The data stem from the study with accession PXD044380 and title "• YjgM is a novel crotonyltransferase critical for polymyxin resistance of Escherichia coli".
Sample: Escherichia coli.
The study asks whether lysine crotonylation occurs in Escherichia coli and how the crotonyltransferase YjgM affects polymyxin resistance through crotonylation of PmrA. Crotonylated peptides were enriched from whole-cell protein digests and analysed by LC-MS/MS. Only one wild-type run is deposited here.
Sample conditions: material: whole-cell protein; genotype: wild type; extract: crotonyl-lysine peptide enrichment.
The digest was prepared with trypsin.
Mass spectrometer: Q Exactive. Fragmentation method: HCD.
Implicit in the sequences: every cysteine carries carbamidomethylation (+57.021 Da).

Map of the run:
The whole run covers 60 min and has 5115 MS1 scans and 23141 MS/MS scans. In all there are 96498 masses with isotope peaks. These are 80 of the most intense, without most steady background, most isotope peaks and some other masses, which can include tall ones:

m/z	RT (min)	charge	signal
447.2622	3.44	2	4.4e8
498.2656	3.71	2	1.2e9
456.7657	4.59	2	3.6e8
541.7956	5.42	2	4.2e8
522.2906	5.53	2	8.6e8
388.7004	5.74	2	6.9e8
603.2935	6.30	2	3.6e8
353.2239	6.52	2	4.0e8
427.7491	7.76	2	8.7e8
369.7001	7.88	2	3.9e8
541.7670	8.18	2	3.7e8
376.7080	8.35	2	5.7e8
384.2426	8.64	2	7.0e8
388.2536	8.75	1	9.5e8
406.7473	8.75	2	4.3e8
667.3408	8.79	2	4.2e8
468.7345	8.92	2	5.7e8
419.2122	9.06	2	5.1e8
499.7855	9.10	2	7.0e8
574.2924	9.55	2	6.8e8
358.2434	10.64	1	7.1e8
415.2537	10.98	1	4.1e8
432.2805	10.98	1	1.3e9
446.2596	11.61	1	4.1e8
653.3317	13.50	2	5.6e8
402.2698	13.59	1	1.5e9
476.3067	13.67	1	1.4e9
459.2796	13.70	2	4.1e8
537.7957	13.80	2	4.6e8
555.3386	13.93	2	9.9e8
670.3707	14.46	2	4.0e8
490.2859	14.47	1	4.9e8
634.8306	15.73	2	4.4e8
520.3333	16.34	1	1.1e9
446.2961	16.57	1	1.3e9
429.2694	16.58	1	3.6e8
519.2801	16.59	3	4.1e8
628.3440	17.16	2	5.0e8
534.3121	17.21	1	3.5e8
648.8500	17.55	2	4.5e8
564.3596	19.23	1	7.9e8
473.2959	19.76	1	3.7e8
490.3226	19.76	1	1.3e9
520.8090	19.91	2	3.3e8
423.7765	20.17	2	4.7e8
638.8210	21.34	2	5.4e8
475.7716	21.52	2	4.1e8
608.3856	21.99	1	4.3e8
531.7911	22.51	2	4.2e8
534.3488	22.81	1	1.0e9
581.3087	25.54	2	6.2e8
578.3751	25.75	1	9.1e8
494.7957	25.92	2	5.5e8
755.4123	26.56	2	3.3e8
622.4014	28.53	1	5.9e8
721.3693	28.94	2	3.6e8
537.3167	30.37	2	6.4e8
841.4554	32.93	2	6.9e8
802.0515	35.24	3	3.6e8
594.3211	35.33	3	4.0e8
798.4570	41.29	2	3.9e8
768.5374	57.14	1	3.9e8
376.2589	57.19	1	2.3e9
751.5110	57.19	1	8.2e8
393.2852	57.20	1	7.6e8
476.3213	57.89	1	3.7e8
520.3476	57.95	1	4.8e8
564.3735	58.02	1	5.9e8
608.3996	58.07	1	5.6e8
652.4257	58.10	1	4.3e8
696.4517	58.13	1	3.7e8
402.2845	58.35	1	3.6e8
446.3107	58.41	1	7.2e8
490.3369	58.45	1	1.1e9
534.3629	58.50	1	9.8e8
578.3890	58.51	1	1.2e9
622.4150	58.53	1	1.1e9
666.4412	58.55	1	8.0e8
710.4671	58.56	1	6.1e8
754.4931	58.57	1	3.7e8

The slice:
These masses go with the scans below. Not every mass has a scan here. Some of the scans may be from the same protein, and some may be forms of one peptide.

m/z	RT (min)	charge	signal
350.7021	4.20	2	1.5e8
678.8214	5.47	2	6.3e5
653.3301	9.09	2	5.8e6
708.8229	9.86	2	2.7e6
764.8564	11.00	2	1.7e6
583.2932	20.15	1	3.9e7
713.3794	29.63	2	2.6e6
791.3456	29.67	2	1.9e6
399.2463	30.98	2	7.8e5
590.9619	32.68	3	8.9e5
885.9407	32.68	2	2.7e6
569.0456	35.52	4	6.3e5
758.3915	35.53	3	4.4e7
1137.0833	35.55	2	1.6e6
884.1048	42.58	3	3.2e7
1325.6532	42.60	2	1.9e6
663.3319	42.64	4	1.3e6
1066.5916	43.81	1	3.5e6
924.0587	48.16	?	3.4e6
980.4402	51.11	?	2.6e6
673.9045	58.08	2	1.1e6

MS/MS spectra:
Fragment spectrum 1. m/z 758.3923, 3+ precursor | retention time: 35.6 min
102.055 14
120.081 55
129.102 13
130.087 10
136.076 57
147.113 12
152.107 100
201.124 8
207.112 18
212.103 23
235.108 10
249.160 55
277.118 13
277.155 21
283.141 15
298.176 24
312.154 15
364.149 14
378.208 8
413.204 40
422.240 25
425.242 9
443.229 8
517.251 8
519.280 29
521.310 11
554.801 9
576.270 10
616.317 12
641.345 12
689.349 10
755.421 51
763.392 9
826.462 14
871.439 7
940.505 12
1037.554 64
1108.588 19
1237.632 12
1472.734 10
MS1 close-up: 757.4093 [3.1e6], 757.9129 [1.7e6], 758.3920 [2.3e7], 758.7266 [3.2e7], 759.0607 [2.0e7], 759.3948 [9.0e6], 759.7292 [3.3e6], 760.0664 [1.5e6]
Annotated peaks: 102.055 = immonium E, 120.081 = immonium F, 129.102 = y1-H2O, 130.087 = y1-NH3, 136.076 = immonium Y, 147.113 = y1, 201.124 = internal-IS, 207.112 = internal-SF-CO, 212.103 = internal-PN, 235.108 = internal-SF, 249.160 = a2, 277.118 = internal-FE, 277.155 = b2, 283.141 = internal-APN, 298.176 = internal-TK[Crotonyl], 312.154 = internal-K[Crotonyl]D, 364.149 = internal-SFE, 413.204 = internal-TK[Crotonyl]D, 422.240 = y3, 425.242 = internal-K[Crotonyl]DI, 517.251 = internal-PNAPH, 519.280 = y9 2+, 521.310 = y4, 554.801 = y10 2+, 576.270 = internal-YTK[Crotonyl]D, 616.317 = internal-PNAPHV, 641.345 = y5-NH3, 689.349 = b5, 755.421 = y6, 826.462 = y7, 940.505 = y8, 1037.554 = y9, 1108.588 = y10, 1237.632 = y11
Suggested sequence: IYTK[Crotonyl]DISFEAPNAPHVFQK
Match confidence: confident
Close rivals: none found
Protein: Protein-export protein SecB (secB, P0AG88)

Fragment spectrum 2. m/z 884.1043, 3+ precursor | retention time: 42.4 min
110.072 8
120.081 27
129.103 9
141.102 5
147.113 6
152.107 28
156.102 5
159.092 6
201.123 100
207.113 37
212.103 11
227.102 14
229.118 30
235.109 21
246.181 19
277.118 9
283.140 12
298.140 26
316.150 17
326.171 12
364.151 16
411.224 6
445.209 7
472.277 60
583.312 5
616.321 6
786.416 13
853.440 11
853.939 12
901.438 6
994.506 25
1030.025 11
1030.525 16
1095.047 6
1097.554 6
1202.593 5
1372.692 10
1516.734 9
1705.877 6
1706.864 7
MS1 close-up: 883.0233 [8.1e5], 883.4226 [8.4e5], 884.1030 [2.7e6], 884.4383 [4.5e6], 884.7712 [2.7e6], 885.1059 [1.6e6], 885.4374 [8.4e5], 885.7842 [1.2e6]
Annotated peaks: 110.072 = immonium H, 120.081 = immonium F, 129.103 = y1-H2O, 147.113 = y1, 159.092 = immonium W, 201.123 = a2, 207.113 = internal-SF-CO, 212.103 = internal-PN, 227.102 = internal-PE, 229.118 = b2, 235.109 = internal-SF, 246.181 = y2, 277.118 = internal-FE, 283.140 = internal-APN, 298.140 = b3-H2O, 316.150 = b3, 326.171 = internal-PEV, 364.151 = internal-SFE, 445.209 = b4-H2O, 472.277 = y4, 583.312 = y5-NH3, 616.321 = internal-PNAPHV, 786.416 = y6, 853.440 = y13 2+, 853.939 = y13 2+ 13C, 901.438 = y7, 994.506 = y16 2+, 1030.025 = y17 2+, 1030.525 = y17 2+ 13C, 1097.554 = y8, 1202.593 = y20-H2O 2+, 1372.692 = y10, 1705.877 = y13
Suggested sequence: DISFEAPNAPHVFQK[Crotonyl]DWQPEVK
Match confidence: confident
Close rivals: none found
Protein: Protein-export protein SecB (secB, P0AG88)

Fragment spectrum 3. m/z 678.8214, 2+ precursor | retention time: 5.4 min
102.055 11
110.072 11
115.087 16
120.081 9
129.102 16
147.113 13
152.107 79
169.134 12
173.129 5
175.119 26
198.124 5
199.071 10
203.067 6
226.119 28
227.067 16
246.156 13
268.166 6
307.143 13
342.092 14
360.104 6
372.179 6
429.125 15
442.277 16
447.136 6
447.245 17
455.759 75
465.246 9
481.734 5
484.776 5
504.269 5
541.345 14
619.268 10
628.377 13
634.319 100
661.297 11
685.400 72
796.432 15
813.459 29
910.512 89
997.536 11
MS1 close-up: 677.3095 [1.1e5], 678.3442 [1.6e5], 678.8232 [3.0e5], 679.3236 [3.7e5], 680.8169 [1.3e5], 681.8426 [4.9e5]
Annotated peaks: 102.055 = a1, 175.119 = y1, 198.124 = internal-PQ-CO, 203.067 = internal-DS, 226.119 = internal-PQ, 227.067 = b2-H2O, 246.156 = y2, 268.166 = internal-K[Crotonyl]A, 342.092 = b3-H2O, 360.104 = b3, 429.125 = b4-H2O, 442.277 = y3, 447.136 = b4, 447.245 = y8-NH3 2+, 455.759 = y8 2+, 541.345 = y4, 628.377 = y5, 685.400 = y6, 796.432 = y7-NH3, 813.459 = y7, 910.512 = y8, 997.536 = y9
Suggested sequence: EDDSPQGSVK[Crotonyl]AR
Match confidence: confident
Close rivals: none found
Protein: Glucans biosynthesis glucosyltransferase H (mdoH, P62518)

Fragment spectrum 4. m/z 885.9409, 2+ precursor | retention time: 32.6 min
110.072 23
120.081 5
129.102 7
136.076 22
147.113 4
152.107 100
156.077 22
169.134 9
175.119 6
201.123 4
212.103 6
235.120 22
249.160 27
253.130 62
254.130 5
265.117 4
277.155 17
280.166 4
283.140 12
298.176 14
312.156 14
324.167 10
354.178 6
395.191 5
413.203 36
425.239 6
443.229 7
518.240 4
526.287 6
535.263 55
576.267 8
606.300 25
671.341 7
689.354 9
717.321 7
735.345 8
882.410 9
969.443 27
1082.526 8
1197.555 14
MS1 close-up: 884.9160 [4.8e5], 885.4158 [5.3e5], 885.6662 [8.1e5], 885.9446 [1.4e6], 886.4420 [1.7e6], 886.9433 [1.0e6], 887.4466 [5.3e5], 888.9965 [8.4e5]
Relative to scan 1, the neutral mass is about 502.29 Da lighter. Recurring here: scan 1's b2 and b5. Shifted by that mass: that scan's y6 to 253.130 (y2 here), y7 to 324.167 (y3 here), y9 to 535.263 (y5 here), y10 to 606.300 (y6 here), y11 to 735.345 (y7 here).
Annotated peaks: 110.072 = immonium H, 120.081 = immonium F, 136.076 = immonium Y, 156.077 = y1, 201.123 = internal-IS, 212.103 = internal-PN, 235.120 = y2-H2O, 249.160 = a2, 253.130 = y2, 265.117 = internal-YT, 277.155 = b2, 280.166 = internal-TK[Crotonyl]-H2O, 283.140 = internal-APN, 298.176 = internal-TK[Crotonyl], 312.156 = internal-K[Crotonyl]D, 324.167 = y3, 354.178 = internal-APNA, 395.191 = internal-TK[Crotonyl]D-H2O, 413.203 = internal-TK[Crotonyl]D, 425.239 = internal-K[Crotonyl]DI, 518.240 = y5-NH3, 526.287 = internal-TK[Crotonyl]DI, 535.263 = y5, 576.267 = internal-YTK[Crotonyl]D, 606.300 = y6, 671.341 = b5-H2O, 689.354 = b5, 735.345 = y7, 882.410 = y8, 969.443 = y9, 1082.526 = y10, 1197.555 = y11
Suggested sequence: IYTK[Crotonyl]DISFEAPNAPH
Match confidence: probable
Close rivals: none found
Protein: Protein-export protein SecB (secB, P0AG88)

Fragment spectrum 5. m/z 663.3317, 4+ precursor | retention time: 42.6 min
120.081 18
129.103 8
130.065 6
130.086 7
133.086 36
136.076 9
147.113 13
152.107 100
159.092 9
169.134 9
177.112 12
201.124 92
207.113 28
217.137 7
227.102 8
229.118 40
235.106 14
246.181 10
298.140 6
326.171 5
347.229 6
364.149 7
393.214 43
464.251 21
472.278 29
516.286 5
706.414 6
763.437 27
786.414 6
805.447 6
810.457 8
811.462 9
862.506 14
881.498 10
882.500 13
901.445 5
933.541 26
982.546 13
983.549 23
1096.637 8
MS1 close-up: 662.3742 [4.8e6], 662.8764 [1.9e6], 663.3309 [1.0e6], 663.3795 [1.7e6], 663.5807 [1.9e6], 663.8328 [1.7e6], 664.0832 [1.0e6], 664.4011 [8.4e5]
The same neutral mass as scan 2, in a different charge state and at about the same time. Shared peaks include scan 2's b2, y1, y2, y4, y6 and y7.
Annotated peaks: 120.081 = immonium F, 129.103 = y1-H2O, 130.086 = y1-NH3, 147.113 = y1, 159.092 = immonium W, 201.124 = a2, 229.118 = b2, 246.181 = y2, 298.140 = b3-H2O, 326.171 = internal-PEV, 364.149 = internal-SFE, 472.278 = y4, 786.414 = y6, 901.445 = y7
Suggested sequence: DISFEAPNAPHVFQK[Crotonyl]DWQPEVK
Match confidence: probable
Close rivals: none found
Protein: Protein-export protein SecB (secB, P0AG88)

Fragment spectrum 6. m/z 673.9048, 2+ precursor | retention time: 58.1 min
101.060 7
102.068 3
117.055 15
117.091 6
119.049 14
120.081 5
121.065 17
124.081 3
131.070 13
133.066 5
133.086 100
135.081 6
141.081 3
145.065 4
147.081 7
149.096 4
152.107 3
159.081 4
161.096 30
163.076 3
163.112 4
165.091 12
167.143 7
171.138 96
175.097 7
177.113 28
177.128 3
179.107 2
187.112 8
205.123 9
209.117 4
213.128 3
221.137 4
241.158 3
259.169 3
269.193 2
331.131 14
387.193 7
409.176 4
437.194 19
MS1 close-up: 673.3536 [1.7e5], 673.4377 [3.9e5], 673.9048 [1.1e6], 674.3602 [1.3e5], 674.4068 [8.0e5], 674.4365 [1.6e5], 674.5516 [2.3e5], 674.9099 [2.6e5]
Annotated peaks: none made
Suggested sequence: unidentified

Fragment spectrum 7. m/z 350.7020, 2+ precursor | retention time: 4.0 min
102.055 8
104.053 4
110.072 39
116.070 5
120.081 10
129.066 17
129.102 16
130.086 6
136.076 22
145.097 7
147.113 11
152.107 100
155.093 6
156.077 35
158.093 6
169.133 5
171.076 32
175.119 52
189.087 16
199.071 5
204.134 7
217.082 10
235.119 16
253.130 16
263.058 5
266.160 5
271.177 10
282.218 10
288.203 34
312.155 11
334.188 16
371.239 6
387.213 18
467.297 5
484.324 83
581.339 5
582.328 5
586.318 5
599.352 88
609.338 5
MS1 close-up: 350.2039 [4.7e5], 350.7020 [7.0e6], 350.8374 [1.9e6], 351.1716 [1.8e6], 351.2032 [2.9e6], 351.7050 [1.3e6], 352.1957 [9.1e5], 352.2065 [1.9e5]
Annotated peaks: 129.102 = y1-H2O, 130.086 = y1-NH3, 147.113 = y1, 271.177 = y3-H2O, 467.297 = y4-H2O, 582.328 = y6-NH3, 599.352 = y6
Suggested sequence: TGGK[Crotonyl]AAK
Match confidence: possible
Close rivals: none found
Protein: DNA utilization protein HofP (hofP, P45750), if the peptide is right

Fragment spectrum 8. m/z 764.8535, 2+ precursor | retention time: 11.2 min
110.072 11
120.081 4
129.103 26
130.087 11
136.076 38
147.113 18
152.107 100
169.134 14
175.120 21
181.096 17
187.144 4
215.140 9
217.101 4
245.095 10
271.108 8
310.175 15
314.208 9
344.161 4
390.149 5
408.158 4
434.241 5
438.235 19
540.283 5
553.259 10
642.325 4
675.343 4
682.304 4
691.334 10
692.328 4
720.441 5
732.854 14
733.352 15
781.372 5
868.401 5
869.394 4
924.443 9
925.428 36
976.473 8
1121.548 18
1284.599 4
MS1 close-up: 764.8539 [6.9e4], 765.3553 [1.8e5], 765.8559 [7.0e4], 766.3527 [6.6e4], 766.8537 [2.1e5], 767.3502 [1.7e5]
Annotated peaks: none made
Suggested sequence: unidentified

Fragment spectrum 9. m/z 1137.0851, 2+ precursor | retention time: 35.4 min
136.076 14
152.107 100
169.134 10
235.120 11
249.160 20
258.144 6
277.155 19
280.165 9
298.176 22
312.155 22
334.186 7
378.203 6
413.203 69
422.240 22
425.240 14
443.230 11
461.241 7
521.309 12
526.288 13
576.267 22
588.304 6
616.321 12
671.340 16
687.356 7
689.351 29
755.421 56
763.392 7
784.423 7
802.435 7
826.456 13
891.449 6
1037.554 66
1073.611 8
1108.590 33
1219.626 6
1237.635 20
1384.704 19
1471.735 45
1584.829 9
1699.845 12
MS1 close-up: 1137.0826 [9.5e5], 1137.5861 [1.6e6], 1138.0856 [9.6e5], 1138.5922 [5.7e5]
Same neutral mass as scan 1, at another charge and at about the same time. The peaks in common include that scan's b5, y3, y4, y6, y7, y9, y10 and y11.
Annotated peaks: 136.076 = immonium Y, 235.120 = internal-PH, 249.160 = a2, 258.144 = y2-NH3, 277.155 = b2, 280.165 = internal-TK[Crotonyl]-H2O, 298.176 = internal-TK[Crotonyl], 312.155 = internal-K[Crotonyl]D, 334.186 = internal-PHV, 378.203 = b3, 413.203 = internal-TK[Crotonyl]D, 422.240 = y3, 425.240 = internal-K[Crotonyl]DI, 443.230 = internal-YTK[Crotonyl]-H2O, 461.241 = internal-YTK[Crotonyl], 521.309 = y4, 526.288 = internal-TK[Crotonyl]DI, 576.267 = internal-YTK[Crotonyl]D, 616.321 = internal-PNAPHV, 671.340 = b5-H2O, 689.351 = b5, 755.421 = y6, 784.423 = b6-H2O, 802.435 = b6, 826.456 = y7, 1037.554 = y9, 1108.590 = y10, 1219.626 = y11-H2O, 1237.635 = y11, 1384.704 = y12, 1471.735 = y13, 1584.829 = y14, 1699.845 = y15
Suggested sequence: IYTK[Crotonyl]DISFEAPNAPHVFQK
Match confidence: confident
Close rivals: none found
Protein: Protein-export protein SecB (secB, P0AG88)

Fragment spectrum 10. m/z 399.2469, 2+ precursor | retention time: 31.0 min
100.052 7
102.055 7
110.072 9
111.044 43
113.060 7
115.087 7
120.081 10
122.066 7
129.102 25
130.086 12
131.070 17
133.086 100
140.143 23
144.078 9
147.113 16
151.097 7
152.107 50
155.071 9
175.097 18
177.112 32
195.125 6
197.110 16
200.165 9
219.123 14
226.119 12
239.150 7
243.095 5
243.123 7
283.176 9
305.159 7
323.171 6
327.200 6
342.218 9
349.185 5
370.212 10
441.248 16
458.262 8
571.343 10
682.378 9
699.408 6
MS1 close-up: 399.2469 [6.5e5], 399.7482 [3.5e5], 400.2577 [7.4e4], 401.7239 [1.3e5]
Annotated peaks: none made
Suggested sequence: unknown

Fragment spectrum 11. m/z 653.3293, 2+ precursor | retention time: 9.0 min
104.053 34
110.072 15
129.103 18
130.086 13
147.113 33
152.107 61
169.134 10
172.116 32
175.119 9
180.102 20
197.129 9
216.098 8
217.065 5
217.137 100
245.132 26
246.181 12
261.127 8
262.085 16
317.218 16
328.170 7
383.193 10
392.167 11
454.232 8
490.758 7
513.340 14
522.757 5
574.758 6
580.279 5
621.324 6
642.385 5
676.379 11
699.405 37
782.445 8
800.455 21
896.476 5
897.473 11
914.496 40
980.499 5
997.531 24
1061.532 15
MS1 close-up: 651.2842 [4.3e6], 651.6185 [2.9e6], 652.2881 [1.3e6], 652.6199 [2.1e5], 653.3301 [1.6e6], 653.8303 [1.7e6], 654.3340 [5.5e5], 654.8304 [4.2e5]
Annotated peaks: none made
Suggested sequence: unidentified

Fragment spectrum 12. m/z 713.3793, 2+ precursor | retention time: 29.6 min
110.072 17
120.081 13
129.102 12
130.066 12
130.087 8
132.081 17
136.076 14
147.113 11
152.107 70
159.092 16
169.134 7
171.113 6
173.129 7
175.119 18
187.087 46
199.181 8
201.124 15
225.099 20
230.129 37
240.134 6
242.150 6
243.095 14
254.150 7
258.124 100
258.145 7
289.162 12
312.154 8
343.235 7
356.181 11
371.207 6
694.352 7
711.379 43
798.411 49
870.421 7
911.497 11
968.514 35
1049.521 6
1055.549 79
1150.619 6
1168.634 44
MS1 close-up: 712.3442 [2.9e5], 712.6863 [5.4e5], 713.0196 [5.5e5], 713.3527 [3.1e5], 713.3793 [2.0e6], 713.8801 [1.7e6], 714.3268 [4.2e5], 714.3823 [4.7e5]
Annotated peaks: 159.092 = immonium W, 171.113 = internal-GL, 173.129 = internal-LS-CO, 175.119 = y1, 201.124 = internal-LS, 230.129 = a2, 240.134 = internal-LSG-H2O, 258.124 = b2, 258.145 = internal-LSG, 289.162 = y2, 371.207 = b3, 694.352 = y5-NH3, 711.379 = y5, 798.411 = y6, 911.497 = y7, 968.514 = y8, 1055.549 = y9, 1150.619 = y10-H2O, 1168.634 = y10
Suggested sequence: AWLSGLSPK[Crotonyl]ENR
Match confidence: confident
Close rivals: none found
Protein: tRNA-dihydrouridine(20/20a) synthase (dusA, Q8X5V6)

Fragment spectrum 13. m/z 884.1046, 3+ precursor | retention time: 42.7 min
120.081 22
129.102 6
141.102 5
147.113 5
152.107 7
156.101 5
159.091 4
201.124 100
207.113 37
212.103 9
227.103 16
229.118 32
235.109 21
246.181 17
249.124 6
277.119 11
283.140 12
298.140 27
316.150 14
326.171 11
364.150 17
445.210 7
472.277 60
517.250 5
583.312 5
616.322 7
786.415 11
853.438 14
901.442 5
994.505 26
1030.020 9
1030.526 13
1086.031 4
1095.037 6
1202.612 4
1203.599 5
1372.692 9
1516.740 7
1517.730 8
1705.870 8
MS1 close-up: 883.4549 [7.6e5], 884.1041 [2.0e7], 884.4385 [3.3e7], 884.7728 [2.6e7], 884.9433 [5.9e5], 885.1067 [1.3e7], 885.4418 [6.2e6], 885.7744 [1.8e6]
The same precursor as scan 2 and at about the same time. Recurring here: that scan's y4, y6, y7, y10, y13, y13 2+, y16 2+ and y17 2+.
Annotated peaks: 120.081 = immonium F, 129.102 = y1-H2O, 147.113 = y1, 159.091 = immonium W, 201.124 = a2, 207.113 = internal-SF-CO, 212.103 = internal-PN, 227.103 = internal-PE, 229.118 = b2, 235.109 = internal-SF, 246.181 = y2, 249.124 = internal-FE-CO, 277.119 = internal-FE, 283.140 = internal-APN, 298.140 = b3-H2O, 316.150 = b3, 326.171 = internal-PEV, 364.150 = internal-SFE, 445.210 = b4-H2O, 472.277 = y4, 517.250 = internal-PNAPH, 583.312 = y5-NH3, 616.322 = internal-PNAPHV, 786.415 = y6, 853.438 = y13 2+, 901.442 = y7, 994.505 = y16 2+, 1030.020 = y17 2+, 1030.526 = y17 2+ 13C, 1086.031 = y18-NH3 2+, 1372.692 = y10, 1705.870 = y13
Suggested sequence: DISFEAPNAPHVFQK[Crotonyl]DWQPEVK
Match confidence: confident
Close rivals: none found
Protein: Protein-export protein SecB (secB, P0AG88)

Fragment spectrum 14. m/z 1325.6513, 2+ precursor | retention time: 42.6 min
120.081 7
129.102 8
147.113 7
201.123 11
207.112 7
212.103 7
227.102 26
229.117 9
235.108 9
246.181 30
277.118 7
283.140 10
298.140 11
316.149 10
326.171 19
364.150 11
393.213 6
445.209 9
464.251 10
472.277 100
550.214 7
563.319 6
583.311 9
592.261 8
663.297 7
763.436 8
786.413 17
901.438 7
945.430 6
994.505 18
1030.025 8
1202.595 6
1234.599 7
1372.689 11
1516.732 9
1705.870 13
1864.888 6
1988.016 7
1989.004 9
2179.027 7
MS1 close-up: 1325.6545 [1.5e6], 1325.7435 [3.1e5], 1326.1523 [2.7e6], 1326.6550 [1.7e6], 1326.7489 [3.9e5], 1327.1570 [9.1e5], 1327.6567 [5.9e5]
Same neutral mass as scan 2, at another charge and at about the same time. Recurring here: scan 2's y2, y4, y6, y7, y10, y13, y16 2+ and y17 2+.
Annotated peaks: 120.081 = immonium F, 129.102 = y1-H2O, 147.113 = y1, 201.123 = a2, 207.112 = internal-SF-CO, 212.103 = internal-PN, 227.102 = internal-PE, 229.117 = b2, 235.108 = internal-SF, 246.181 = y2, 277.118 = internal-FE, 283.140 = internal-APN, 298.140 = b3-H2O, 316.149 = b3, 326.171 = internal-PEV, 364.150 = internal-SFE, 445.209 = b4-H2O, 472.277 = y4, 583.311 = y5-NH3, 592.261 = b5, 663.297 = b6, 786.413 = y6, 901.438 = y7, 945.430 = b9, 994.505 = y16 2+, 1030.025 = y17 2+, 1202.595 = y20-H2O 2+, 1372.689 = y10, 1705.870 = y13, 1864.888 = b16, 1988.016 = y16, 1989.004 = y16 13C, 2179.027 = b18
Suggested sequence: DISFEAPNAPHVFQK[Crotonyl]DWQPEVK
Match confidence: confident
Close rivals: none found
Protein: Protein-export protein SecB (secB, P0AG88)

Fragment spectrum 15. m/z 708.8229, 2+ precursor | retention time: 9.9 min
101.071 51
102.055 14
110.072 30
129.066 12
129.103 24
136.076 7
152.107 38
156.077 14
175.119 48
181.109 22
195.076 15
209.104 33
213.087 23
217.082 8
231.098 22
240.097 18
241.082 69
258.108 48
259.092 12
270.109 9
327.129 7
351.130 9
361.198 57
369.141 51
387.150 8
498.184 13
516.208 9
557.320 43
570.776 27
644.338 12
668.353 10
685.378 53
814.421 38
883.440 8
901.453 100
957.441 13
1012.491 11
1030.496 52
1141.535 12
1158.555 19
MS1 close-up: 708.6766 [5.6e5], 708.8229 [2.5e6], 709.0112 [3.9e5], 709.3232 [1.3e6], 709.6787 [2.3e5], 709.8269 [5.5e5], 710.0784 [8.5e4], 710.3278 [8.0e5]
Annotated peaks: 101.071 = immonium Q, 102.055 = a1, 175.119 = y1, 217.082 = internal-ES, 231.098 = a2, 240.097 = internal-EQ-H2O, 241.082 = b2-H2O, 258.108 = internal-EQ, 259.092 = b2, 361.198 = y2, 369.141 = b3-H2O, 387.150 = b3, 498.184 = b4-H2O, 557.320 = y3, 570.776 = y8-H2O 2+, 668.353 = y4-NH3, 685.378 = y4, 814.421 = y5, 883.440 = y6-H2O, 901.453 = y6, 1012.491 = y7-H2O, 1030.496 = y7, 1141.535 = y8-NH3, 1158.555 = y8
Suggested sequence: EEQESEQK[Crotonyl]WR
Match confidence: confident
Close rivals: none found
Protein: Glucans biosynthesis glucosyltransferase H (mdoH, P62518)

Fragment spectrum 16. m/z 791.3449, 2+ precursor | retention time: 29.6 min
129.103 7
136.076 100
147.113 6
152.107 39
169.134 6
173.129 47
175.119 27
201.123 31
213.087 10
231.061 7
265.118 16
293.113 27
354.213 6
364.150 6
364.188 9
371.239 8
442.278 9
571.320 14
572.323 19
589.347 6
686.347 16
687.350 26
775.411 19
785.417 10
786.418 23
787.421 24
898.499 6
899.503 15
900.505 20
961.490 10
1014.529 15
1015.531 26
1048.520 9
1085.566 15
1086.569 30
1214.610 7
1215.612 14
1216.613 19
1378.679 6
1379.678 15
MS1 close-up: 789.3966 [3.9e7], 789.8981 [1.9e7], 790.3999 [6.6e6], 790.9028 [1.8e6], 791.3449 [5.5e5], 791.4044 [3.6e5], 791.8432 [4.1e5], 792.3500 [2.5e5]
Annotated peaks: 175.119 = y1, 231.061 = b2, 354.213 = y2-NH3, 371.239 = y2, 572.323 = y4-NH3, 589.347 = y4, 775.411 = y6, 961.490 = y7, 1048.520 = y8
Suggested sequence: DDDSTSWGEAFK[Crotonyl]R
Match confidence: confident
Close rivals: none found
Protein: Glucans biosynthesis glucosyltransferase H (mdoH, P62518)

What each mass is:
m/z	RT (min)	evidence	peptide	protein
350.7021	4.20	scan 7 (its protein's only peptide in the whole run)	TGGK[Crotonyl]AAK (only a guess)	hofP, if the peptide is right (rests on one peptide)
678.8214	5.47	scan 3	EDDSPQGSVK[Crotonyl]AR	mdoH
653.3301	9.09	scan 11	unknown	-
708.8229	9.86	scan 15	EEQESEQK[Crotonyl]WR	mdoH
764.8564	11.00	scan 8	unknown	-
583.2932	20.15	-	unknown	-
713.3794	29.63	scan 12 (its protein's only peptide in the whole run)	AWLSGLSPK[Crotonyl]ENR	dusA (rests on one peptide)
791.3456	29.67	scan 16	DDDSTSWGEAFK[Crotonyl]R	mdoH
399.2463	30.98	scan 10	unknown	-
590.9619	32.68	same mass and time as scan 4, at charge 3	IYTK[Crotonyl]DISFEAPNAPH	secB
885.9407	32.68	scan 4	IYTK[Crotonyl]DISFEAPNAPH	secB
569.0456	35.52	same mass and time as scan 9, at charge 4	IYTK[Crotonyl]DISFEAPNAPHVFQK	secB
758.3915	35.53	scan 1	IYTK[Crotonyl]DISFEAPNAPHVFQK	secB
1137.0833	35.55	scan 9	IYTK[Crotonyl]DISFEAPNAPHVFQK	secB
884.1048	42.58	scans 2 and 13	DISFEAPNAPHVFQK[Crotonyl]DWQPEVK	secB
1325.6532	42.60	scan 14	DISFEAPNAPHVFQK[Crotonyl]DWQPEVK	secB
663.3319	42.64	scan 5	DISFEAPNAPHVFQK[Crotonyl]DWQPEVK	secB
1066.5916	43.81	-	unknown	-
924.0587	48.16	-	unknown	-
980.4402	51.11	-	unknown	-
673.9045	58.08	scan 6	unknown	-

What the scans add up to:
- Scans 1, 2, 4, 5, 9, 13 and 14: 3 peptides of Protein-export protein SecB (secB, P0AG88). These scans cover residues 16-41 of its 155 residues.
- Scans 3, 15 and 16: 3 peptides of Glucans biosynthesis glucosyltransferase H (mdoH, P62518). These scans cover residues 43-54, 122-131 and 646-658 of its 847 residues.